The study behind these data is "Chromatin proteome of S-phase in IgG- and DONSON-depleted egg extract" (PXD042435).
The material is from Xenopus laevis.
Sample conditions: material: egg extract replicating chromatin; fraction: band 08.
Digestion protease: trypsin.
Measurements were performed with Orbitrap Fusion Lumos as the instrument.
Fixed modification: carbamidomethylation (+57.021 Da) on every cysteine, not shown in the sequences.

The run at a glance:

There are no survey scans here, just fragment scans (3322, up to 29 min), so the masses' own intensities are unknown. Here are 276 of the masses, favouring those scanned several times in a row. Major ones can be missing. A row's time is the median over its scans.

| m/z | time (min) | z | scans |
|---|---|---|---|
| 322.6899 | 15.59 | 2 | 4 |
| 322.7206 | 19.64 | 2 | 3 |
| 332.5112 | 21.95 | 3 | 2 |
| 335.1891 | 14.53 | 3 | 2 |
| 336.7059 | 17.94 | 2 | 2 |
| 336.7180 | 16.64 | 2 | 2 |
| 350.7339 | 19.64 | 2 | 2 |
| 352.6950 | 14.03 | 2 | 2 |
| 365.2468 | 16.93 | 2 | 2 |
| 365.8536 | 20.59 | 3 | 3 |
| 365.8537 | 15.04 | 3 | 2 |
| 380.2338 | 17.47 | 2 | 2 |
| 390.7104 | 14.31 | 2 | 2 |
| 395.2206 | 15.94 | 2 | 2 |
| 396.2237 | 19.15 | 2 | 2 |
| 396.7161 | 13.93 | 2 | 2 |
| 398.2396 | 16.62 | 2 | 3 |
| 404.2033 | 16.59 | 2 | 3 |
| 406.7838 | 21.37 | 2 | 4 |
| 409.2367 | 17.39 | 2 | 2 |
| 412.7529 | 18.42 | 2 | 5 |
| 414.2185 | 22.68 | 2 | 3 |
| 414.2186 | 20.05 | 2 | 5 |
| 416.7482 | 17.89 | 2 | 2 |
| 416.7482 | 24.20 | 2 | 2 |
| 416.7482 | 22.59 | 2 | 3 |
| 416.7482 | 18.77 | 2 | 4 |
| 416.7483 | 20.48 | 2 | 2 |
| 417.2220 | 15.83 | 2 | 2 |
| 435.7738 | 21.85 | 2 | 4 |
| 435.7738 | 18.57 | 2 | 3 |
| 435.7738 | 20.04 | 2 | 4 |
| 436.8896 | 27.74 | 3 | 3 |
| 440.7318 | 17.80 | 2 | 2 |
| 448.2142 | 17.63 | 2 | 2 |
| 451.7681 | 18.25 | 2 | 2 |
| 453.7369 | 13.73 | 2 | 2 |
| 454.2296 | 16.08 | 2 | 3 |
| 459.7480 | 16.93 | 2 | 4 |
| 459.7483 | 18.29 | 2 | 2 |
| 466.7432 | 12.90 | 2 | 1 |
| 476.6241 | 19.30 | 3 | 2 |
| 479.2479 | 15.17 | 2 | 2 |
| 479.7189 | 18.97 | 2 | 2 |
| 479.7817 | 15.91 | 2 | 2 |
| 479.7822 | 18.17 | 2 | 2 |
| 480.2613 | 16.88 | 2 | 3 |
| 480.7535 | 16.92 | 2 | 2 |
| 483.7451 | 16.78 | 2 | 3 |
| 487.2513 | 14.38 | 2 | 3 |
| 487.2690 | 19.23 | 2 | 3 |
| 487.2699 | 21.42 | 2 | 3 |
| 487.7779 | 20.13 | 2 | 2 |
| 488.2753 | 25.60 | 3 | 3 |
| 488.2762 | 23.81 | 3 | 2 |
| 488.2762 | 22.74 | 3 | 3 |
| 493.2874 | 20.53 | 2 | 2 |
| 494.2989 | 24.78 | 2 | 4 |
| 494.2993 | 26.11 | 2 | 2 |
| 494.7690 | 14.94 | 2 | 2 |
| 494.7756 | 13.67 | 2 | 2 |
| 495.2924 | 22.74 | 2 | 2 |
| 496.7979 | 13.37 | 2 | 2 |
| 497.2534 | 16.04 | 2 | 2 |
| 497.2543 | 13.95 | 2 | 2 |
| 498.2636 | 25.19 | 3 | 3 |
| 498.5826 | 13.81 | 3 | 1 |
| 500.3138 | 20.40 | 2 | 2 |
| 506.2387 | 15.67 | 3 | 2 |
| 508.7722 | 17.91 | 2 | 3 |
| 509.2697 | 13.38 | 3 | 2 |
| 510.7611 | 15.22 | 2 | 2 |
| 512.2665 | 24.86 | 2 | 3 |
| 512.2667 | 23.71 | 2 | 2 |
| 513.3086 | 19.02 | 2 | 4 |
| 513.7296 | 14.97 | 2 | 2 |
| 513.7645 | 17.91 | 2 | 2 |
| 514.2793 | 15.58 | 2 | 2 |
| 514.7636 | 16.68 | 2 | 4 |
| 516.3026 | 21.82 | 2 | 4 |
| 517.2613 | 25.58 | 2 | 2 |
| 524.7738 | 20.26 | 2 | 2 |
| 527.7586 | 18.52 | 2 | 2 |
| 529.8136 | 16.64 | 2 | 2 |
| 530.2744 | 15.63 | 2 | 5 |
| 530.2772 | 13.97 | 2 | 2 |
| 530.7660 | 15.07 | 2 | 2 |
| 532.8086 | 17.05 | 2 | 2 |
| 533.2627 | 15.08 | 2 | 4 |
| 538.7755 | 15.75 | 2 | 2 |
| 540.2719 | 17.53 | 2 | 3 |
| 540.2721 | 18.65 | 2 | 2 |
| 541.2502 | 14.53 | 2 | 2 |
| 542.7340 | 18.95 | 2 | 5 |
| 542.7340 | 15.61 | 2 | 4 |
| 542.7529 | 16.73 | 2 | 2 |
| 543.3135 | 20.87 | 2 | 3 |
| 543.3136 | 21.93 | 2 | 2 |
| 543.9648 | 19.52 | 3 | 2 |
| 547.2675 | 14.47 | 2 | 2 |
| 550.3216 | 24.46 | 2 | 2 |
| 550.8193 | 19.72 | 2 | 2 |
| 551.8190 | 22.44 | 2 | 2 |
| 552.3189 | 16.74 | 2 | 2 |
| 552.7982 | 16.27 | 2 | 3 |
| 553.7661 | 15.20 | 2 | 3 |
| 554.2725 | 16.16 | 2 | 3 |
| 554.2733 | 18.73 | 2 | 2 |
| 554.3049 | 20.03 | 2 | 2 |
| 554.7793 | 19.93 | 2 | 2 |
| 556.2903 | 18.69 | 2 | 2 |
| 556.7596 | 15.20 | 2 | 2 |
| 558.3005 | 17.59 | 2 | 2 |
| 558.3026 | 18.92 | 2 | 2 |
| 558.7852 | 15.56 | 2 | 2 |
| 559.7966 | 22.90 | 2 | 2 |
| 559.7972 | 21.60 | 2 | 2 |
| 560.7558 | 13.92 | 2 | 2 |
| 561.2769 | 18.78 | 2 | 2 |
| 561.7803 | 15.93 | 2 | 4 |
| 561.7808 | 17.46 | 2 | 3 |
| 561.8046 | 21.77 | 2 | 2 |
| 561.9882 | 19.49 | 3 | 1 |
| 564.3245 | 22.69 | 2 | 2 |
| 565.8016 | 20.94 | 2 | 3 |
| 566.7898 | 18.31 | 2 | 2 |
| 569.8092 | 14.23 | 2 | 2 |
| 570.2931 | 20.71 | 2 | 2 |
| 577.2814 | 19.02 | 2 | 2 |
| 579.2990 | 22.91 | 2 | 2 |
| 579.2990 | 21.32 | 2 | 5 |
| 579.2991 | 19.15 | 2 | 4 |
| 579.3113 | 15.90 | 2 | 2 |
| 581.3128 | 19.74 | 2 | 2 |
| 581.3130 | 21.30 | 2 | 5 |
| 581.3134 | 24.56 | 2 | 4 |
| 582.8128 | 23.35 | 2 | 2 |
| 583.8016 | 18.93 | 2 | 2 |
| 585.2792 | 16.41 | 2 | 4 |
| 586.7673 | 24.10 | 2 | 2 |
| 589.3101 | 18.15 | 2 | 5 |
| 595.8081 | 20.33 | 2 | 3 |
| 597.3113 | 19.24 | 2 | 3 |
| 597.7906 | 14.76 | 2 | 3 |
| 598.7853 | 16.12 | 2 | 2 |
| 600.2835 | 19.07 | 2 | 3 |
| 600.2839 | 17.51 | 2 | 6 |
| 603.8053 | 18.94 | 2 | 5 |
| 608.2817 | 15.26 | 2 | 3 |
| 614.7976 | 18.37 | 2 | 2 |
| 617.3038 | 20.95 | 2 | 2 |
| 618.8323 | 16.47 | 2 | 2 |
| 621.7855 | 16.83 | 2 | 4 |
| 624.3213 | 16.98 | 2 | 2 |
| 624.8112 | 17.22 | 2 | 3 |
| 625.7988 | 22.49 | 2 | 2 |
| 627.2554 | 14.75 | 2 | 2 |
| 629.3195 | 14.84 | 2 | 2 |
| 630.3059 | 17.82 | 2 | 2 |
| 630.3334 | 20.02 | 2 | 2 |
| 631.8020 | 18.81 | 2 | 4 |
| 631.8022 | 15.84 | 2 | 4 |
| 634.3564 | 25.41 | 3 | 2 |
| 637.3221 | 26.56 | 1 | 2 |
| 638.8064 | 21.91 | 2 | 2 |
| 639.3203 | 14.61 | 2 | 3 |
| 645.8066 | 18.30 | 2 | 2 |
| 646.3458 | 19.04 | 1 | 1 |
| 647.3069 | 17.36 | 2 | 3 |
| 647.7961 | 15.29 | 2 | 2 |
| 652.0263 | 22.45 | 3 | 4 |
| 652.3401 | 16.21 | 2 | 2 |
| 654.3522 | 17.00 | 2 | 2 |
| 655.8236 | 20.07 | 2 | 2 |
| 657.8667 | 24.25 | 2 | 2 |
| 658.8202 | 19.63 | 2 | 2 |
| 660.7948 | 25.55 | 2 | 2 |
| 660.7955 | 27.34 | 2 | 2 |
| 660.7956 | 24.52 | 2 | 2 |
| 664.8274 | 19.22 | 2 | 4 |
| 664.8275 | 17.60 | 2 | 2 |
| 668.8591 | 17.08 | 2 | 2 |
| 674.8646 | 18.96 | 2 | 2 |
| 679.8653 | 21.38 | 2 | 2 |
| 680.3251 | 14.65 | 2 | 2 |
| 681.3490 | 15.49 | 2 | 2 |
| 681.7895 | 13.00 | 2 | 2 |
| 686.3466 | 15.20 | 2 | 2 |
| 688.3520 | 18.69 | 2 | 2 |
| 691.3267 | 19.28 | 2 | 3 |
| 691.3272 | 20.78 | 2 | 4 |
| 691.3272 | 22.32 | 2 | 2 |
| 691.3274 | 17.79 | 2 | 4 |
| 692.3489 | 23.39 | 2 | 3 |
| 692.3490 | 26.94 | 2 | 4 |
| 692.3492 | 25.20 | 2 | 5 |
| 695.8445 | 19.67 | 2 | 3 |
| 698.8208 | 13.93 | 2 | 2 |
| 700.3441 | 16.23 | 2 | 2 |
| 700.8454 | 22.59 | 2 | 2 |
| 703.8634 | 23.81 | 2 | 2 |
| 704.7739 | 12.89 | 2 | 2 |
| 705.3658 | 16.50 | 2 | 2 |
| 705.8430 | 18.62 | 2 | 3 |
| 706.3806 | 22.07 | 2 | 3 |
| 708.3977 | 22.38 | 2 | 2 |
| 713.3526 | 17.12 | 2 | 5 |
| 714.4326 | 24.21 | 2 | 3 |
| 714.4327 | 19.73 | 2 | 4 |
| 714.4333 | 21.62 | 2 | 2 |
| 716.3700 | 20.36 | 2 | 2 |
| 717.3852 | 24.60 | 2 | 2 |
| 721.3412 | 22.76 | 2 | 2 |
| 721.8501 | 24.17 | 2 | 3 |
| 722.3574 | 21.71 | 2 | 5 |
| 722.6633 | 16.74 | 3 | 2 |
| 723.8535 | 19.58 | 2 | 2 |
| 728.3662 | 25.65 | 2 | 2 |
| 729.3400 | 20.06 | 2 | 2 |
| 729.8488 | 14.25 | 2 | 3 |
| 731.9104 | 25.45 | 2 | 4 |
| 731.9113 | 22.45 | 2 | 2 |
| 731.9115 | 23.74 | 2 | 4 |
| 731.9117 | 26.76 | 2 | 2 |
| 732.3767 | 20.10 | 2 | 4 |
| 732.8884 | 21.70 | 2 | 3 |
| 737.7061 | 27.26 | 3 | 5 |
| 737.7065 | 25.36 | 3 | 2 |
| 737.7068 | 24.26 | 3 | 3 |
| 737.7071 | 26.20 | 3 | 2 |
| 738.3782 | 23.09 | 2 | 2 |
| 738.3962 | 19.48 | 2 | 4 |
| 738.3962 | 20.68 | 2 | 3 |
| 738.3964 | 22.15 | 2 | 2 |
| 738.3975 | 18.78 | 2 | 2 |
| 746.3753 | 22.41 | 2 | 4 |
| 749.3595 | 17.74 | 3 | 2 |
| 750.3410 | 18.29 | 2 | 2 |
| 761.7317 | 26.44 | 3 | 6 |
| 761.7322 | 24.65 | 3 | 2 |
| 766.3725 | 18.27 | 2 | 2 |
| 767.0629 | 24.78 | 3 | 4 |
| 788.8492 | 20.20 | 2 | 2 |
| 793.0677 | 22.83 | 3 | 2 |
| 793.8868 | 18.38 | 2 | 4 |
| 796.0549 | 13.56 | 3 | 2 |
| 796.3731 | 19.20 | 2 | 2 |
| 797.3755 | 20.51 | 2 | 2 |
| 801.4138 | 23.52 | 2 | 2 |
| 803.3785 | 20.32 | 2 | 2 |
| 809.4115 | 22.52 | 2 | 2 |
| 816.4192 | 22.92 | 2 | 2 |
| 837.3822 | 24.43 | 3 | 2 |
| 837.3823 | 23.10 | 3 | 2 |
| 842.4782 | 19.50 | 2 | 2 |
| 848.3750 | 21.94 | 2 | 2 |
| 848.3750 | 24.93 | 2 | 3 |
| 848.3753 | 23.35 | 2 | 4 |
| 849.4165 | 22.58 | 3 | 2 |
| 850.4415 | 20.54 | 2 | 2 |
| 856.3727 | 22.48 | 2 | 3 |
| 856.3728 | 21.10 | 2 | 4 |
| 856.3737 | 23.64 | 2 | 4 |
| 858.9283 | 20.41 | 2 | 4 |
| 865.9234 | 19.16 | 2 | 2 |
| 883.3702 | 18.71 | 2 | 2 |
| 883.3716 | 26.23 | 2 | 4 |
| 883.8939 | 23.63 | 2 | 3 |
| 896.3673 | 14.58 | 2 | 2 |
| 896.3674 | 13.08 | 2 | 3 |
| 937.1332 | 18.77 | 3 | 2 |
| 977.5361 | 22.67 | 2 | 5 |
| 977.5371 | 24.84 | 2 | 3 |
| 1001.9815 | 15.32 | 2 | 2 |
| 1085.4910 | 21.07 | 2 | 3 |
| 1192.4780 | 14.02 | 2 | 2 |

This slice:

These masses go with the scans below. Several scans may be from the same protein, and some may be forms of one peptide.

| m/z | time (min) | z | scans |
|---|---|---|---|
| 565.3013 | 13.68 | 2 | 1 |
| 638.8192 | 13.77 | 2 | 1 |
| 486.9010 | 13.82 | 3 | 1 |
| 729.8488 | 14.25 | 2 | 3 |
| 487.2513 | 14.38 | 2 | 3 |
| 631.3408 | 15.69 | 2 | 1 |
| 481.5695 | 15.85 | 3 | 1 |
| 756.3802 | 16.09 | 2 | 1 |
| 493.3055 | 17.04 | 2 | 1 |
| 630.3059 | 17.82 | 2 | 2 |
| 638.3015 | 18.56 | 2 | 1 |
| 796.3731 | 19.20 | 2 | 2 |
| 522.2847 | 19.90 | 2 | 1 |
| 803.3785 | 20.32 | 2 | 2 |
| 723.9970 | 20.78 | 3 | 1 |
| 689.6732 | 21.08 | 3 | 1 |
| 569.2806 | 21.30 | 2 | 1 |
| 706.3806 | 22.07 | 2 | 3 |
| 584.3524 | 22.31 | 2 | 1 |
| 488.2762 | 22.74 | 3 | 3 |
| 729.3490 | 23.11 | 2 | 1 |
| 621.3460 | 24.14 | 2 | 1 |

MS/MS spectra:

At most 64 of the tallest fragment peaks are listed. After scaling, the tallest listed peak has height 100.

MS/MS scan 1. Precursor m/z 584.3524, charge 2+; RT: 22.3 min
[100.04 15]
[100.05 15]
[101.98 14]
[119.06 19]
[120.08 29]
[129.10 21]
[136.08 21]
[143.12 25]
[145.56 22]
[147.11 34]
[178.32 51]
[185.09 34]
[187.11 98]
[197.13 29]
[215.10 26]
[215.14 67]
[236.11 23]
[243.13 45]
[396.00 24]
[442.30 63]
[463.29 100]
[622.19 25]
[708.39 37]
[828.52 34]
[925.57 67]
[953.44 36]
Proposed sequence: LEPSSIVPVVK - 85%
Protein: 5' exonuclease Apollo (dclre1b.L, A0A1L8HEY3)
Peak annotations: 129.10: y1-18, 147.11: y1, 185.09: internal PS, 197.13: internal VP, 215.14: a2, 243.13: b2, 442.30: y4, 463.29: y9^2+, 708.39: b7-18, 828.52: y8, 925.57: y9

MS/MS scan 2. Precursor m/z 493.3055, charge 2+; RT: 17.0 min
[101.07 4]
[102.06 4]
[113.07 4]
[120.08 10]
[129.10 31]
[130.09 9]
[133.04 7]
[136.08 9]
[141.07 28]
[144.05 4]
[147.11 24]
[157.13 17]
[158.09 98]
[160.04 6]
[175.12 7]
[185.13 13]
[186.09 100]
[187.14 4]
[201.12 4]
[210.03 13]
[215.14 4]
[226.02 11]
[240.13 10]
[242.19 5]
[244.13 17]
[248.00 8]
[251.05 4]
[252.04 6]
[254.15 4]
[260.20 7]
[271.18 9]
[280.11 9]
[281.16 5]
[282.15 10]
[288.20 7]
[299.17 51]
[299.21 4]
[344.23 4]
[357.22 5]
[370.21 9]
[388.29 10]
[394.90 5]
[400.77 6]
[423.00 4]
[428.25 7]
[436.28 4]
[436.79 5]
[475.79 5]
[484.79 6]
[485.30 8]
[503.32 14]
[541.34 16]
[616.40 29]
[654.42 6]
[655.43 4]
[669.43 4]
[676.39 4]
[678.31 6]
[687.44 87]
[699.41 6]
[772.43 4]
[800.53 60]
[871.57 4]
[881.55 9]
Proposed sequence: NALAIDKLK - 99%
Protein: Nucleoporin p58/p45 (XELAEV_18013773mg, A0A974HZB8)
Peak annotations: 129.10: y1-18, 130.09: y1-17, 147.11: y1, 157.13: internal AL-28, 158.09: a2, 185.13: internal AL, 186.09: b2, 242.19: y2-18, 244.13: internal DK, 260.20: y2, 271.18: a3, 281.16: b3-18, 282.15: b3-17, 299.17: b3, 344.23: y6^2+, 370.21: b4, 388.29: y3, 400.77: y7^2+, 436.28: y8^2+, 484.79: parent-17^2+, 485.30: parent-17^2+ isotope, 503.32: y4, 616.40: y5, 669.43: y6-18, 687.44: y6, 800.53: y7

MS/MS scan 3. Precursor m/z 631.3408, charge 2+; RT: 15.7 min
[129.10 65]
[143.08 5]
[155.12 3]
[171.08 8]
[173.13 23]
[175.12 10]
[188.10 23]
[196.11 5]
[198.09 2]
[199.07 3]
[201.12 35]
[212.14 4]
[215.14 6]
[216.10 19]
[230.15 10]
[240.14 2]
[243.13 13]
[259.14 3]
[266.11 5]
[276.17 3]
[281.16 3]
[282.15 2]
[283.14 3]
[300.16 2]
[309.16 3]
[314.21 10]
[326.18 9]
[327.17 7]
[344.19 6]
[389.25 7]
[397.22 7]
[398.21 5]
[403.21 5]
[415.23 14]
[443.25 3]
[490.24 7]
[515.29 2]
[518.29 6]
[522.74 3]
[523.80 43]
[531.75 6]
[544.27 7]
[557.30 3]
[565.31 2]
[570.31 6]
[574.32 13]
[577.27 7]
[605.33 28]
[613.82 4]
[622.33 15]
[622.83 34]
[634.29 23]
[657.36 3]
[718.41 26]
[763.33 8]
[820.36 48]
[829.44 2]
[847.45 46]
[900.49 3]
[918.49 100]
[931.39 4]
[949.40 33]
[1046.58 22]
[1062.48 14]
Proposed sequence: NTKAEISELTR - 99%
Protein: a variant or close relative of Keratin, type II cytoskeletal 8 (P08776)
Peak annotations: 175.12: y1, 188.10: a2, 198.09: b2-18, 199.07: b2-17, 212.14: internal TK-18, 215.14: internal LT, 216.10: b2, 230.15: internal TK, 243.13: internal EI, 259.14: y2-17, 276.17: y2, 326.18: b3-18, 327.17: b3-17, 344.19: b3, 389.25: y3, 397.22: b4-18, 398.21: b4-17, 415.23: b4, 515.29: y9-17^2+, 518.29: y4, 523.80: y9^2+, 544.27: b5, 565.31: y10-18^2+, 574.32: y10^2+, 605.33: y5, 622.33: parent-18^2+, 622.83: parent-17^2+, 657.36: b6, 718.41: y6, 829.44: y7-18, 847.45: y7, 900.49: y8-18, 918.49: y8, 1046.58: y9
Apparently also in the isolation window: SLLEGEGSSGGGGR [z=2] - 201.12: b2, 314.21: b3, 403.21: y5, 443.25: b4, 490.24: y6, 577.27: y7, 634.29: y8, 763.33: y9, 820.36: y10, 949.40: y11, 1062.48: y12

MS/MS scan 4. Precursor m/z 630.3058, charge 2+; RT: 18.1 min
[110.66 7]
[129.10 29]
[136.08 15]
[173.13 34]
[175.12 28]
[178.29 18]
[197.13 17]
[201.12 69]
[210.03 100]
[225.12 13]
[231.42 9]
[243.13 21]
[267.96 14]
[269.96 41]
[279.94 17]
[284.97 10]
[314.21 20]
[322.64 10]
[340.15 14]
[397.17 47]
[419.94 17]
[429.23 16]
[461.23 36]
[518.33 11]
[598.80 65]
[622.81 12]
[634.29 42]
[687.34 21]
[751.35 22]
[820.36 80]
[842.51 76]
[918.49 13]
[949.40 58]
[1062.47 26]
Proposed sequence: [-17.0265]-QLDGLGQDKM[+15.9949]R - 90%
Protein: Keratin, type II cytoskeletal 8 (P08776) (or a close relative)
Peak annotations: 175.12: y1, 197.13: a2, 225.12: b2, 340.15: b3, 397.17: b4, 461.23: b9-17^2+

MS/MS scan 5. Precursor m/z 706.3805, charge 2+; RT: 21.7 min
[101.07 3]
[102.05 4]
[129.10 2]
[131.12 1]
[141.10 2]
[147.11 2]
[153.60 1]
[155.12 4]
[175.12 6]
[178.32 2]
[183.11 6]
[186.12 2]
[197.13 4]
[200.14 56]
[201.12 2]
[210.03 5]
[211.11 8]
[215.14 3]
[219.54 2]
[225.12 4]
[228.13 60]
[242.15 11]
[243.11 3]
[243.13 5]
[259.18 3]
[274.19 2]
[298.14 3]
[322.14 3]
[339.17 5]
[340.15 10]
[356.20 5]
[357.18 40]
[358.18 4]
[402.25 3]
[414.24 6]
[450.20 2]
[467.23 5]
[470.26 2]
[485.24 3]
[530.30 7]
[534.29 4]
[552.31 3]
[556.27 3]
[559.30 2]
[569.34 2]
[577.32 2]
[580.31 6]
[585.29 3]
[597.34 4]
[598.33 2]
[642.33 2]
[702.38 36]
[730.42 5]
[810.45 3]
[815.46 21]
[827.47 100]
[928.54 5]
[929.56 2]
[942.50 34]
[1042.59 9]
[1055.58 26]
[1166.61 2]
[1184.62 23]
Proposed sequence: NLEIDPSIQQVR - 99%
Protein: Keratin, type II cytoskeletal 8 (P08776) (or a close relative)
Peak annotations: 101.07: imm(Q), 102.05: imm(E), 175.12: y1, 183.11: internal SI-18, 200.14: a2, 201.12: internal SI, 211.11: b2-17, 215.14: internal LE-28, 225.12: internal LE-18, 228.13: b2, 242.15: internal IQ, 243.13: internal LE, 274.19: y2, 339.17: b3-18, 340.15: b3-17, 356.20: internal QQV, 357.18: b3, 402.25: y3, 414.24: y7^2+, 470.26: b4, 530.30: y4, 585.29: b5, 730.42: y6, 810.45: y7-17, 827.47: y7, 942.50: y8, 1055.58: y9, 1166.61: y10-18, 1184.62: y10

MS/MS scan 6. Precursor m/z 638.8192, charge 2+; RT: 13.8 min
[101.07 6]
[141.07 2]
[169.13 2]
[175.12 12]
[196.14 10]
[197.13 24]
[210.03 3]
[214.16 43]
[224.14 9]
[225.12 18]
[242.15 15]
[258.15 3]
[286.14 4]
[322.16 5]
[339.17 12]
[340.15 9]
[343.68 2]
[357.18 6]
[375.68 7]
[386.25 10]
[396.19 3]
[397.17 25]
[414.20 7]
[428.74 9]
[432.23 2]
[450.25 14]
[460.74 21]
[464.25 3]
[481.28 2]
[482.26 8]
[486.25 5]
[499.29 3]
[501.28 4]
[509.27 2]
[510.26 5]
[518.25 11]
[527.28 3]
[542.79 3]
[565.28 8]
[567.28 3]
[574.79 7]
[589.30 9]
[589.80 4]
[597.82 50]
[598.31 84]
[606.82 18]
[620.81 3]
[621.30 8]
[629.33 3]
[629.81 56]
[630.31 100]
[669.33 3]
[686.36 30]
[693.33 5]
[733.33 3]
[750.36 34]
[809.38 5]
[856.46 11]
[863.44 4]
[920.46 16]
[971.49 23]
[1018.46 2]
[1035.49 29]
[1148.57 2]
Compared with scan 4, this peptide measures about 17.03 Da heavier. The peaks in common include scan 4's y1. Shifted by that mass: that scan's b2 to 242.15, b3 to 357.18, b4 to 414.20.
Proposed sequence: QLDGLGQDKM[+15.9949]R - 99%
Protein: Keratin, type II cytoskeletal 8 (P08776) (or a close relative)
Peak annotations: 101.07: a1, 175.12: y1, 214.16: a2, 224.14: b2-18, 225.12: b2-17, 242.15: b2, 258.15: y2-64, 286.14: internal LDG, 322.16: y2, 339.17: b3-18, 340.15: b3-17, 343.68: y6-64^2+, 357.18: b3, 375.68: y6^2+, 386.25: y3-64, 396.19: b4-18, 397.17: b4-17, 414.20: b4, 428.74: y8-64^2+, 432.23: y7^2+, 450.25: y3, 460.74: y8^2+, 486.25: y9-64^2+, 499.29: a5, 501.28: y4-64, 509.27: b5-18, 510.26: b5-17, 518.25: y9^2+, 527.28: b5, 542.79: y10-64^2+, 565.28: y4, 567.28: b6-17, 574.79: y10^2+, 606.82: parent-64^2+, 629.33: y5-64, 629.81: parent-18^2+, 630.31: parent-17^2+, 686.36: y6-64, 693.33: y5, 733.33: y6-17, 750.36: y6, 809.38: b8-18, 856.46: y8-64, 863.44: y7, 920.46: y8, 971.49: y9-64, 1018.46: y9-17, 1035.49: y9, 1148.57: y10

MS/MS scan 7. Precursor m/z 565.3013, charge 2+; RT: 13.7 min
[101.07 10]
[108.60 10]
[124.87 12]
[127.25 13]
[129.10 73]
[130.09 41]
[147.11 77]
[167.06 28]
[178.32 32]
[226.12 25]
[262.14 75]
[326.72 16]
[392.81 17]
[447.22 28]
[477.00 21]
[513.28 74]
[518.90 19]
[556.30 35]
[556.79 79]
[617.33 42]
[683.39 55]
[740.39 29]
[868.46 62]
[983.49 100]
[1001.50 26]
Proposed sequence: RQLDGLGQDK - 99%
Protein: Keratin, type II cytoskeletal 8 (P08776) (or a close relative)
Peak annotations: 101.07: imm(Q), 129.10: y1-18, 130.09: y1-17, 147.11: y1, 262.14: y2, 447.22: y4, 513.28: b4, 556.30: parent-18^2+, 556.79: parent-17^2+, 617.33: y6, 683.39: b6, 868.46: b8, 983.49: b9

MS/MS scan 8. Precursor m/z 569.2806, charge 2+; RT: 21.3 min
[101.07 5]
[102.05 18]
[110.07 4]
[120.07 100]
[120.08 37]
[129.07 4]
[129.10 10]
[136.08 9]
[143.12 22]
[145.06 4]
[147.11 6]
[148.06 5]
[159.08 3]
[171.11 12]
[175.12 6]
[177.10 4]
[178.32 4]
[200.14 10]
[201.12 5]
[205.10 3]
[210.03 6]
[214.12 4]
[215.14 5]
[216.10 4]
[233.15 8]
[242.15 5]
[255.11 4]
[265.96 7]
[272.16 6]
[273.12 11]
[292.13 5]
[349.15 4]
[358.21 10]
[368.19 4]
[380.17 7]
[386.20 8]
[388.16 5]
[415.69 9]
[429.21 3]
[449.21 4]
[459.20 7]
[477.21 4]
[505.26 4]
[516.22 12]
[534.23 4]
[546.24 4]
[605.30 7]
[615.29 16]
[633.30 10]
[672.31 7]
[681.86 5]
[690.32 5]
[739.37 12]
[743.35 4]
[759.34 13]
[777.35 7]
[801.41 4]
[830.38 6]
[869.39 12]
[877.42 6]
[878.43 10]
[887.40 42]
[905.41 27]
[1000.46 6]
Proposed sequence: SGFGGAGVGSAGIT - 99%
Protein: Keratin, type II cytoskeletal 8 (P08776) (or a close relative)
Peak annotations: 101.07: internal GA-28, 102.05: y1-18, 120.07: y1, 120.08: imm(F), 129.07: internal GA, 143.12: internal GI-28, 145.06: b2, 159.08: internal SA, 171.11: internal GI, 177.10: internal GF-28, 205.10: internal GF, 214.12: internal GVG, 215.14: y2-18, 216.10: internal GSA, 233.15: y2, 242.15: internal AGI, 272.16: y3-18, 273.12: internal GSAG, 292.13: b3, 349.15: b4, 388.16: b5-18, 449.21: a6, 459.20: b6-18, 477.21: b6, 505.26: y6, 516.22: b7-18, 534.23: b7, 605.30: a8, 615.29: b8-18, 633.30: b8, 672.31: b9-18, 690.32: b9, 759.34: b10-18, 777.35: b10, 830.38: b11-18, 877.42: a12, 887.40: b12-18, 905.41: b12

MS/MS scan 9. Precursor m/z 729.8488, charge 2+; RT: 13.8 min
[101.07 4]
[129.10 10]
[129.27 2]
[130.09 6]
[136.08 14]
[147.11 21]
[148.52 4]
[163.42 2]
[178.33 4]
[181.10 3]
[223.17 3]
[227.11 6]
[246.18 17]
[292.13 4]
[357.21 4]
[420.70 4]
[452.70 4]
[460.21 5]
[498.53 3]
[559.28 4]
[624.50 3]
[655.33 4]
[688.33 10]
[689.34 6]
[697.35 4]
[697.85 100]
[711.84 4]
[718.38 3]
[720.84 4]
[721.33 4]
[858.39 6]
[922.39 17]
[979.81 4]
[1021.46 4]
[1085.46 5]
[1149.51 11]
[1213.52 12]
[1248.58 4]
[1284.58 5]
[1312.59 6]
Proposed sequence: SRSEVESM[+15.9949]YQVK - 99%
Protein: a variant or close relative of Keratin, type II cytoskeletal 8 (P08776)
Peak annotations: 101.07: imm(Q), 129.10: y1-18, 130.09: y1-17, 136.08: imm(Y), 147.11: y1, 227.11: b2-17, 246.18: y2, 292.13: internal YQ, 357.21: y3-17, 452.70: b8-18^2+, 460.21: b4, 559.28: b5, 688.33: b6, 697.85: parent-64^2+, 720.84: parent-18^2+, 721.33: parent-17^2+, 858.39: b8-64, 922.39: b8, 1021.46: b9-64, 1085.46: b9, 1149.51: b10-64, 1213.52: b10, 1248.58: b11-64, 1284.58: a11, 1312.59: b11

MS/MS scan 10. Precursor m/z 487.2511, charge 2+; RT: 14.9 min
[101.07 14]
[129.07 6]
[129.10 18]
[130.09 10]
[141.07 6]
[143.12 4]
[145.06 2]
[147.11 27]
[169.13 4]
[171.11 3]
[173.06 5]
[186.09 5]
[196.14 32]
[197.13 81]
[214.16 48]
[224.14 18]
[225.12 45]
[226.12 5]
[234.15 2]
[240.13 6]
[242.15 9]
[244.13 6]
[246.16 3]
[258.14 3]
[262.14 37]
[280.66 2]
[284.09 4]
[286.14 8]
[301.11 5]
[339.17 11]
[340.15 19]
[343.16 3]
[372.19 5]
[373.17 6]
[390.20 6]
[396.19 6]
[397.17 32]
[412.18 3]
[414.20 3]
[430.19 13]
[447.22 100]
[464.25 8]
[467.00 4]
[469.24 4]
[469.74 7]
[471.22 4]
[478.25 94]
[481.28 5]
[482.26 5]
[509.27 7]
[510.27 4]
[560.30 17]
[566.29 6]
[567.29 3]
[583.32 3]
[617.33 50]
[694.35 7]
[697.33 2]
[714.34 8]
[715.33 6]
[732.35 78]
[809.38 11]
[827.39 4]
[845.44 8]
Relative to scan 7, the neutral mass is about 156.10 Da lighter. The peaks in common include scan 7's y1, y2, y4 and y6. Shifted by that mass: that scan's b9 to 827.39 (b8 here).
Proposed sequence: QLDGLGQDK - 99%
Protein: Keratin, type II cytoskeletal 8 (P08776) (or a close relative)
Peak annotations: 101.07: a1, 129.10: y1-18, 130.09: y1-17, 143.12: internal GL-28, 145.06: internal DG-28, 147.11: y1, 171.11: internal GL, 173.06: internal DG, 186.09: internal GQ, 214.16: a2, 224.14: b2-18, 225.12: b2-17, 242.15: b2, 244.13: y2-18, 262.14: y2, 280.66: y5^2+, 286.14: internal LDG, 301.11: internal GQD, 339.17: b3-18, 340.15: b3-17, 343.16: internal DGLG, 372.19: y3-18, 373.17: y3-17, 390.20: y3, 396.19: b4-18, 397.17: b4-17, 414.20: b4, 430.19: y4-17, 447.22: y4, 478.25: parent-18^2+, 509.27: b5-18, 560.30: y5, 566.29: b6-18, 617.33: y6, 694.35: b7-18, 714.34: y7-18, 715.33: y7-17, 732.35: y7, 809.38: b8-18, 827.39: b8, 845.44: y8

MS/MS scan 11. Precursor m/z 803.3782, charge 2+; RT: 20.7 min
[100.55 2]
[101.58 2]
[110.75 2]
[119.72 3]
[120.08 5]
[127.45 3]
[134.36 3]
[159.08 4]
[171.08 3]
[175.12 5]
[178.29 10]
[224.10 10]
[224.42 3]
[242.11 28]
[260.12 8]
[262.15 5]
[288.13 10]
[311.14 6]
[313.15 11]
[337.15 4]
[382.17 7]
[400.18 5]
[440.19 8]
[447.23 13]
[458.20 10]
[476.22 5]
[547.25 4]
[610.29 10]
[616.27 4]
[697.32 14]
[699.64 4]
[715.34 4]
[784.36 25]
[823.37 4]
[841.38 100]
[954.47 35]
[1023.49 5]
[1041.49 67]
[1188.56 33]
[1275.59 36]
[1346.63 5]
Proposed sequence: ASTASFSLGSSYGGASR - 99%
Protein: a variant or close relative of Keratin, type II cytoskeletal 8 (P08776)
Peak annotations: 120.08: imm(F), 159.08: b2, 175.12: y1, 242.11: b3-18, 260.12: b3, 262.15: y2, 313.15: b4-18, 400.18: b5-18, 447.23: y5, 547.25: b6-18, 610.29: y6, 697.32: y7, 715.34: y15-18^2+, 784.36: y8, 823.37: y9-18, 841.38: y9, 954.47: y10, 1023.49: y11-18, 1041.49: y11, 1188.56: y12, 1275.59: y13, 1346.63: y14

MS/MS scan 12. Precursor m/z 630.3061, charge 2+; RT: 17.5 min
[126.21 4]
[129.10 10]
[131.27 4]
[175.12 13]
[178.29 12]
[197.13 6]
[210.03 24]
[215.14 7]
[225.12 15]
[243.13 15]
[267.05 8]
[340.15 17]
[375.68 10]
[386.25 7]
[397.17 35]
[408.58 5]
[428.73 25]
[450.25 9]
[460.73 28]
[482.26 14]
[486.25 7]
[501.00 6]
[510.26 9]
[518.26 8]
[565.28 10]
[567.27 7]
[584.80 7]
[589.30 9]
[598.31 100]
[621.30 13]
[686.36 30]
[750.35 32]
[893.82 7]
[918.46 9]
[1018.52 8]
The same precursor as scan 4. The peaks in common include scan 4's b2, b3, b4 and y1.
Proposed sequence: [-17.0265]-QLDGLGQDKM[+15.9949]R - 99%
Protein: Keratin, type II cytoskeletal 8 (P08776) (or a close relative)
Peak annotations: 175.12: y1, 197.13: a2, 225.12: b2, 340.15: b3, 375.68: y6^2+, 386.25: y3-64, 397.17: b4, 428.73: y8-64^2+, 450.25: y3, 460.73: y8^2+, 482.26: a5, 510.26: b5, 565.28: y4, 567.27: b6, 598.31: parent-64^2+, 621.30: parent-18^2+, 686.36: y6-64, 750.35: y6

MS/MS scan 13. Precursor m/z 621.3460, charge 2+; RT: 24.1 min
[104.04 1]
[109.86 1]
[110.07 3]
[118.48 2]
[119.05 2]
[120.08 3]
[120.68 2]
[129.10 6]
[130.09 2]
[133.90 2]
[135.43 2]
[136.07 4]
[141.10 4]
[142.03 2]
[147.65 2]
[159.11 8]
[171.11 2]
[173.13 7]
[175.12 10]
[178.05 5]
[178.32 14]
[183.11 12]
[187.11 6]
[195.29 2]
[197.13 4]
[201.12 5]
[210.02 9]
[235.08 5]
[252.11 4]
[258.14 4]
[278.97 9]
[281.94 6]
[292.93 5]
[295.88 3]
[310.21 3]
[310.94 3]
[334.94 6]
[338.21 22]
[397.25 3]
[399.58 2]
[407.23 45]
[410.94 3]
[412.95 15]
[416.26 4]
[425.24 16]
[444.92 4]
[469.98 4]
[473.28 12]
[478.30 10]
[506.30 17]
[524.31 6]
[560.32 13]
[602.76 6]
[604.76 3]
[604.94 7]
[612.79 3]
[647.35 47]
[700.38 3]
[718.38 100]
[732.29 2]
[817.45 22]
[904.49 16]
Proposed sequence: [-17.0265]-QLLSVASSGLQR - 99%
Protein: Nucleoporin p58/p45 (XELAEV_18013773mg, A0A974HZB8)
Peak annotations: 159.11: internal SV-28, 171.11: internal VA, 173.13: internal LS-28, 175.12: y1, 183.11: internal LS-18, 187.11: internal SV, 197.13: a2, 201.12: internal LS, 258.14: internal SVA, 310.21: a3, 338.21: b3, 397.25: a4, 407.23: b4-18, 416.26: y3, 425.24: b4, 473.28: y4, 506.30: b5-18, 524.31: b5, 560.32: y5, 647.35: y6, 700.38: y7-18, 718.38: y7, 817.45: y8, 904.49: y9

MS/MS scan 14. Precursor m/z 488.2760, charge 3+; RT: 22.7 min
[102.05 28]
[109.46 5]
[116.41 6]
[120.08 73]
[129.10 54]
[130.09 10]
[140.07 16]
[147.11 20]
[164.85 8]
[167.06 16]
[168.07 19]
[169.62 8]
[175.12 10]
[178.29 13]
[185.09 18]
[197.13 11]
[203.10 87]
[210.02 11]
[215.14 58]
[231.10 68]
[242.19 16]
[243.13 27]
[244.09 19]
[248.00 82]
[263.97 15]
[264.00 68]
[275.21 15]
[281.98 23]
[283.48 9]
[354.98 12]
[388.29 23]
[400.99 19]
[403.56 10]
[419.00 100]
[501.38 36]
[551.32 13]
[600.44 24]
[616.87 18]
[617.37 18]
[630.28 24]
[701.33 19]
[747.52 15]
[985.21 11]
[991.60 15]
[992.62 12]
Proposed sequence: TELENEFVLLKK - 99%
Protein: Keratin, type II cytoskeletal 8 (P08776) (or a close relative)
Peak annotations: 102.05: imm(E), 120.08: imm(F), 129.10: y1-18, 130.09: y1-17, 147.11: y1, 203.10: a2, 231.10: b2, 275.21: y2, 388.29: y3, 501.38: y4, 551.32: y9-18^2+, 600.44: y5, 616.87: y10^2+, 617.37: y10^2+ isotope

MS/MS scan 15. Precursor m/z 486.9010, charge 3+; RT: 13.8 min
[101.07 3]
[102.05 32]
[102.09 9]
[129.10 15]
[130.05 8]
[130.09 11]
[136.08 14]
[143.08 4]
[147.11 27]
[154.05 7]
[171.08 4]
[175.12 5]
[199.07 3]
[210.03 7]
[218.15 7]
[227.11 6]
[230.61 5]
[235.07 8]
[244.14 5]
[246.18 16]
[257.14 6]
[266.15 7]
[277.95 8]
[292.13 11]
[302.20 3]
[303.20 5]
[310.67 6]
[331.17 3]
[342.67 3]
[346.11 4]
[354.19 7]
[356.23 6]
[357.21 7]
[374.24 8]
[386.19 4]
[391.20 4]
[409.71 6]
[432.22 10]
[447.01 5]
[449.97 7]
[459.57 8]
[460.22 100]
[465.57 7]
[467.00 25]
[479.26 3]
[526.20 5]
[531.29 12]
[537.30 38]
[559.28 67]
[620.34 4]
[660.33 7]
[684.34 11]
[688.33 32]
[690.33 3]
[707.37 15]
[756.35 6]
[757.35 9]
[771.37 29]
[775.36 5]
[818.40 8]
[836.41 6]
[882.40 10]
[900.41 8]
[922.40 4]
Same neutral mass as scan 9, in a different charge state and at about the same time. The peaks in common include scan 9's b4, b5, b6, b8, y1 and y2.
Proposed sequence: SRSEVESM[+15.9949]YQVK - 99%
Protein: a variant or close relative of Keratin, type II cytoskeletal 8 (P08776)
Peak annotations: 101.07: imm(Q), 102.05: imm(E), 129.10: y1-18, 130.09: y1-17, 136.08: imm(Y), 147.11: y1, 227.11: b2-17, 230.61: b4^2+, 235.07: internal SM[+15.9949], 244.14: b2, 246.18: y2, 292.13: internal YQ, 310.67: y5-64^2+, 331.17: b3, 342.67: y5^2+, 354.19: y6-64^2+, 356.23: y3-18, 357.21: y3-17, 374.24: y3, 386.19: y6^2+, 391.20: internal YQV, 432.22: a4, 460.22: b4, 465.57: parent-64^3+, 526.20: internal SM[+15.9949]YQ, 531.29: a5, 537.30: y4, 559.28: b5, 620.34: y5-64, 660.33: a6, 684.34: y5, 688.33: b6, 707.37: y6-64, 757.35: b7-18, 771.37: y6, 775.36: b7, 836.41: y7-64, 882.40: y7-18, 900.41: y7, 922.40: b8

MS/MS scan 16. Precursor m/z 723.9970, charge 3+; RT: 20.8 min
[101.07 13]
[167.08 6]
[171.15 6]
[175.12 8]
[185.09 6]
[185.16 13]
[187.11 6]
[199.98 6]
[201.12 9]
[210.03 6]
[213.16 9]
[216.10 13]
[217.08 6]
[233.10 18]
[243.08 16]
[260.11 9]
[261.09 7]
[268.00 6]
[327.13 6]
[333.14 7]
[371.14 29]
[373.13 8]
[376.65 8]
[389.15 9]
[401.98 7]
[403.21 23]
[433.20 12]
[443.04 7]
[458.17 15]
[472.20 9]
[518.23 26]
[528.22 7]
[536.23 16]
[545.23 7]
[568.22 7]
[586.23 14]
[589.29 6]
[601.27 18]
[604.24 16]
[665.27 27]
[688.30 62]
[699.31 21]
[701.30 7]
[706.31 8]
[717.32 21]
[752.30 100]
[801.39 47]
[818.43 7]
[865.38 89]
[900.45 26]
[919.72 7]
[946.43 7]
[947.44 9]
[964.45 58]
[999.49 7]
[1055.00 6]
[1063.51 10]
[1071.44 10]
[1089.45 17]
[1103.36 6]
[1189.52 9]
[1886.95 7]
Proposed sequence: EMQSQISDTSVVLSM[+15.9949]DNNR - 99%
Protein: Keratin, type II cytoskeletal 8 (P08776) (or a close relative)
Peak annotations: 101.07: imm(Q), 175.12: y1, 185.16: internal VL-28, 187.11: internal SV, 201.12: internal IS, 213.16: internal VL, 216.10: internal QS, 217.08: internal DT, 233.10: a2, 243.08: b2-18, 260.11: internal MQ, 261.09: b2, 333.14: y5^2+, 371.14: b3-18, 376.65: y6^2+, 389.15: b3, 403.21: y3, 433.20: y7^2+, 458.17: b4-18, 518.23: y4, 586.23: b5-18, 601.27: y5-64, 604.24: b5, 665.27: y5, 688.30: y6-64, 699.31: b6-18, 717.32: b6, 752.30: y6, 801.39: y7-64, 865.38: y7, 900.45: y8-64, 946.43: y8-18, 964.45: y8, 1063.51: y9, 1089.45: b10-18, 1189.52: b11-17

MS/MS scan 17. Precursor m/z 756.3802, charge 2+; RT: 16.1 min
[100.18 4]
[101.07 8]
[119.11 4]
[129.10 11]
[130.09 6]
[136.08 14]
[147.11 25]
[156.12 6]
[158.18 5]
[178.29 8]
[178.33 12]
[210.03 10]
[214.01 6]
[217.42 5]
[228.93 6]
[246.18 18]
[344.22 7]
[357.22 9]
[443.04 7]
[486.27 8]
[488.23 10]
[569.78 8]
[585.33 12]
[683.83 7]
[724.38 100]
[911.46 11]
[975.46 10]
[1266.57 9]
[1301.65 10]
Proposed sequence: SRLEVENM[+15.9949]YQVK - 99%
Protein: Keratin, type II cytoskeletal 8 (P08776) (or a close relative)
Peak annotations: 101.07: imm(Q), 129.10: y1-18, 130.09: y1-17, 136.08: imm(Y), 147.11: y1, 246.18: y2, 357.22: b3, 486.27: b4, 488.23: b8^2+, 585.33: b5, 724.38: parent-64^2+, 911.46: b8-64, 975.46: b8, 1266.57: b10, 1301.65: b11-64

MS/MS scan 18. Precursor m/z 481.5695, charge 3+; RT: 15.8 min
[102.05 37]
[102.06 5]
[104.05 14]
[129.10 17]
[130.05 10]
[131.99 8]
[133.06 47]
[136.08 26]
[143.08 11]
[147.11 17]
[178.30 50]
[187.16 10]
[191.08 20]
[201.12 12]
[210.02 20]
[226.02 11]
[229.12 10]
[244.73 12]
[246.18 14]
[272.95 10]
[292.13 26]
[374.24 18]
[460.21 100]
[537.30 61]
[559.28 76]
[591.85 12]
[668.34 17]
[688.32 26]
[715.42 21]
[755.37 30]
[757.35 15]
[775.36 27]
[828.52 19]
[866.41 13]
Relative to scan 15, the neutral mass is about 15.99 Da lighter. The peaks in common include that scan's b4, b5, b6, b7, y1, y2, y3 and y4. Moved by the same mass: that scan's y5 to 668.34, y6 to 755.37.
Proposed sequence: SRSEVESMYQVK - 99%
Protein: a variant or close relative of Keratin, type II cytoskeletal 8 (P08776)
Peak annotations: 102.05: imm(E), 104.05: imm(M), 129.10: y1-18, 136.08: imm(Y), 147.11: y1, 201.12: internal EV-28, 229.12: internal EV, 246.18: y2, 292.13: internal YQ, 374.24: y3, 460.21: b4, 537.30: y4, 559.28: b5, 668.34: y5, 688.32: b6, 755.37: y6, 757.35: b7-18, 775.36: b7, 866.41: y7-18

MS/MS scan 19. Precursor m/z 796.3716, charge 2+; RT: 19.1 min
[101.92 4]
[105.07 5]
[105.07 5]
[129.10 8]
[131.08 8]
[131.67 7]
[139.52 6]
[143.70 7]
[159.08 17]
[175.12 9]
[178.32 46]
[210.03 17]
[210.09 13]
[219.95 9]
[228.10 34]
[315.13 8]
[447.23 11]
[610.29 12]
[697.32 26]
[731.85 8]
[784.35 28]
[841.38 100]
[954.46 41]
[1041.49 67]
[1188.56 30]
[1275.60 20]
Proposed sequence: ASSASFSLGSSYGGASR - 99%
Protein: Keratin, type II cytoskeletal 8 (P08776) (or a close relative)
Peak annotations: 131.08: a2, 159.08: b2, 175.12: y1, 228.10: b3-18, 447.23: y5, 610.29: y6, 697.32: y7, 784.35: y8, 841.38: y9, 954.46: y10, 1041.49: y11, 1188.56: y12, 1275.60: y13

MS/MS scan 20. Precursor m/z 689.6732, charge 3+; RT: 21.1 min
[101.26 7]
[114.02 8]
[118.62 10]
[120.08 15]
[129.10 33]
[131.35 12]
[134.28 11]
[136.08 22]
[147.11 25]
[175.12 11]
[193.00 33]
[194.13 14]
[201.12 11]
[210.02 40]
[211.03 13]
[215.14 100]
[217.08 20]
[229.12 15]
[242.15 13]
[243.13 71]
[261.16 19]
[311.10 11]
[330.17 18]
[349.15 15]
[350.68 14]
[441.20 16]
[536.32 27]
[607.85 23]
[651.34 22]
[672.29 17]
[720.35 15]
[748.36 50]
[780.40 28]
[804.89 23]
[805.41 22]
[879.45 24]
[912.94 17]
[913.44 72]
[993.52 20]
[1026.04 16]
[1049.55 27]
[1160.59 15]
Proposed sequence: LESELGNM[+15.9949]QGLVEDFKNK - 99%
Protein: Keratin, type II cytoskeletal 8 (P08776) (or a close relative)
Peak annotations: 120.08: imm(F), 129.10: y1-18, 147.11: y1, 201.12: internal VE-28, 215.14: a2, 217.08: internal ES, 229.12: internal VE, 243.13: b2, 261.16: y2, 330.17: b3, 441.20: b4-18, 536.32: y4, 651.34: y5, 748.36: y13^2+, 780.40: y6, 804.89: y14^2+, 879.45: y7, 912.94: y16^2+, 1049.55: y9, 1160.59: y10-17

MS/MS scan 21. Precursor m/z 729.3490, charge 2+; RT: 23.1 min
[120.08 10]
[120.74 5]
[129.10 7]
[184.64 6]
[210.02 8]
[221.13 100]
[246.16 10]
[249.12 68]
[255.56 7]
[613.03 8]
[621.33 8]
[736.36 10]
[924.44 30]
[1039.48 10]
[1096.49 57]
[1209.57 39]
Proposed sequence: TFLGDSTDVFEAR - 99%
Protein: Nucleoporin p58/p45 (XELAEV_18013773mg, A0A974HZB8)
Peak annotations: 120.08: imm(F), 221.13: a2, 246.16: y2, 249.12: b2, 621.33: y5, 736.36: y6, 924.44: y8, 1039.48: y9, 1096.49: y10, 1209.57: y11

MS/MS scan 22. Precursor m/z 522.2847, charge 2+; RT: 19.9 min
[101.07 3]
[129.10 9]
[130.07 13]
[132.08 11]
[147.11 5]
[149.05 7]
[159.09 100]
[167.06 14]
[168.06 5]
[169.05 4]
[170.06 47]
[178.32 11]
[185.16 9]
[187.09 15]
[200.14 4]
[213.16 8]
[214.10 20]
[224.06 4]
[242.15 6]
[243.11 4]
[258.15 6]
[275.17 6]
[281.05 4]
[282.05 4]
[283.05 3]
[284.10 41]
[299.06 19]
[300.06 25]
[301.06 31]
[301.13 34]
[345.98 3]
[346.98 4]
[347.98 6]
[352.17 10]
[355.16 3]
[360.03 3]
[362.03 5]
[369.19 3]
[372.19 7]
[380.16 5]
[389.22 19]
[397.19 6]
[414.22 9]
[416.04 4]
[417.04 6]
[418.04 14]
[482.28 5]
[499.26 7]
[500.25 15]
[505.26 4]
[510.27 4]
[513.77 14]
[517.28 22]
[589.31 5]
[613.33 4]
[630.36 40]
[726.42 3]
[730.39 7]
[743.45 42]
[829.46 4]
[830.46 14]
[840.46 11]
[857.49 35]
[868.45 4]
Proposed sequence: WNLLQNQK - 99%
Protein: Keratin, type II cytoskeletal 8 (P08776) (or a close relative)
Peak annotations: 101.07: imm(Q), 129.10: y1-18, 147.11: y1, 159.09: imm(W), 242.15: internal LQ, 243.11: internal QN, 258.15: y2-17, 275.17: y2, 284.10: b2-17, 301.13: b2, 372.19: y3-17, 389.22: y3, 397.19: b3-17, 414.22: b3, 499.26: y4-18, 500.25: y4-17, 510.27: b4-17, 513.77: parent-17^2+, 517.28: y4, 630.36: y5, 726.42: y6-17, 743.45: y6, 840.46: y7-17, 857.49: y7

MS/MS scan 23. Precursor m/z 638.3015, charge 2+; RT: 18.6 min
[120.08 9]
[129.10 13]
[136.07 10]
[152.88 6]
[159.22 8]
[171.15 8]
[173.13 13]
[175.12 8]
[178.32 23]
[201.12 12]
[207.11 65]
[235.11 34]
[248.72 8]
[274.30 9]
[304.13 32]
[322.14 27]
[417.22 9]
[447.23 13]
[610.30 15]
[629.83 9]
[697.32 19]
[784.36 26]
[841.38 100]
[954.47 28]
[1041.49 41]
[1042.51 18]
Compared with scan 19, this peptide measures about 316.14 Da lighter. Shared peaks include that scan's y1, y5, y6, y7, y8, y9, y10 and y11.
Proposed sequence: SFSLGSSYGGASR - 99%
Protein: Keratin, type II cytoskeletal 8 (P08776) (or a close relative)
Peak annotations: 120.08: imm(F), 136.07: imm(Y), 173.13: internal SL-28, 175.12: y1, 201.12: internal SL, 207.11: a2, 235.11: b2, 304.13: b3-18, 322.14: b3, 417.22: b4-18, 447.23: y5, 610.30: y6, 697.32: y7, 784.36: y8, 841.38: y9, 954.47: y10, 1041.49: y11

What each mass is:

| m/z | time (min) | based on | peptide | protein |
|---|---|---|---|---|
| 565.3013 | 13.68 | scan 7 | RQLDGLGQDK | Keratin, type II cytoskeletal 8 (P08776) (or a close relative) |
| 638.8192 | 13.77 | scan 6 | QLDGLGQDKM[+15.9949]R | Keratin, type II cytoskeletal 8 (P08776) (or a close relative) |
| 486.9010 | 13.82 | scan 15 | SRSEVESM[+15.9949]YQVK | a variant or close relative of Keratin, type II cytoskeletal 8 (P08776) |
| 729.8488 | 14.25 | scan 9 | SRSEVESM[+15.9949]YQVK | a variant or close relative of Keratin, type II cytoskeletal 8 (P08776) |
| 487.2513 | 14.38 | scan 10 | QLDGLGQDK | Keratin, type II cytoskeletal 8 (P08776) (or a close relative) |
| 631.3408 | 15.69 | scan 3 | NTKAEISELTR | a variant or close relative of Keratin, type II cytoskeletal 8 (P08776) |
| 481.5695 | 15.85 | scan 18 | SRSEVESMYQVK | a variant or close relative of Keratin, type II cytoskeletal 8 (P08776) |
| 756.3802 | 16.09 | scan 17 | SRLEVENM[+15.9949]YQVK | Keratin, type II cytoskeletal 8 (P08776) (or a close relative) |
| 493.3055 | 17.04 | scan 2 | NALAIDKLK | Nucleoporin p58/p45 (A0A974HZB8) |
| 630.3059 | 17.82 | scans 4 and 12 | [-17.0265]-QLDGLGQDKM[+15.9949]R | Keratin, type II cytoskeletal 8 (P08776) (or a close relative) |
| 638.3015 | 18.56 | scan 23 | SFSLGSSYGGASR | Keratin, type II cytoskeletal 8 (P08776) (or a close relative) |
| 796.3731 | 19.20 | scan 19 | ASSASFSLGSSYGGASR | Keratin, type II cytoskeletal 8 (P08776) (or a close relative) |
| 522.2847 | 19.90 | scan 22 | WNLLQNQK | Keratin, type II cytoskeletal 8 (P08776) (or a close relative) |
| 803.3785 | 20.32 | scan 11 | ASTASFSLGSSYGGASR | a variant or close relative of Keratin, type II cytoskeletal 8 (P08776) |
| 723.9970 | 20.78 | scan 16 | EMQSQISDTSVVLSM[+15.9949]DNNR | Keratin, type II cytoskeletal 8 (P08776) (or a close relative) |
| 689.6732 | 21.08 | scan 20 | LESELGNM[+15.9949]QGLVEDFKNK | Keratin, type II cytoskeletal 8 (P08776) (or a close relative) |
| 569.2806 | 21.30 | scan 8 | SGFGGAGVGSAGIT | Keratin, type II cytoskeletal 8 (P08776) (or a close relative) |
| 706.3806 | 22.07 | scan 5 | NLEIDPSIQQVR | Keratin, type II cytoskeletal 8 (P08776) (or a close relative) |
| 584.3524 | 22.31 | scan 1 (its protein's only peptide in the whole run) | LEPSSIVPVVK | dclre1b.L (rests on one peptide) |
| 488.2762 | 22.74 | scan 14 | TELENEFVLLKK | Keratin, type II cytoskeletal 8 (P08776) (or a close relative) |
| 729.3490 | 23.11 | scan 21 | TFLGDSTDVFEAR | Nucleoporin p58/p45 (A0A974HZB8) |
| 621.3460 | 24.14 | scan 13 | [-17.0265]-QLLSVASSGLQR | Nucleoporin p58/p45 (A0A974HZB8) |

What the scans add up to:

- Scans 2, 13 and 21: 3 peptides of Nucleoporin p58/p45 (XELAEV_18013773mg, A0A974HZB8). These scans cover residues 292-312 and 423-435 of its 599 residues.
- Scans 3, 4, 5, 6, 7, 8, 9, 10, 11, 12, 14, 15, 16, 17, 18, 19, 20, 22 and 23: 15 peptides of Keratin, type II cytoskeletal 8 (P08776) or of its close relatives.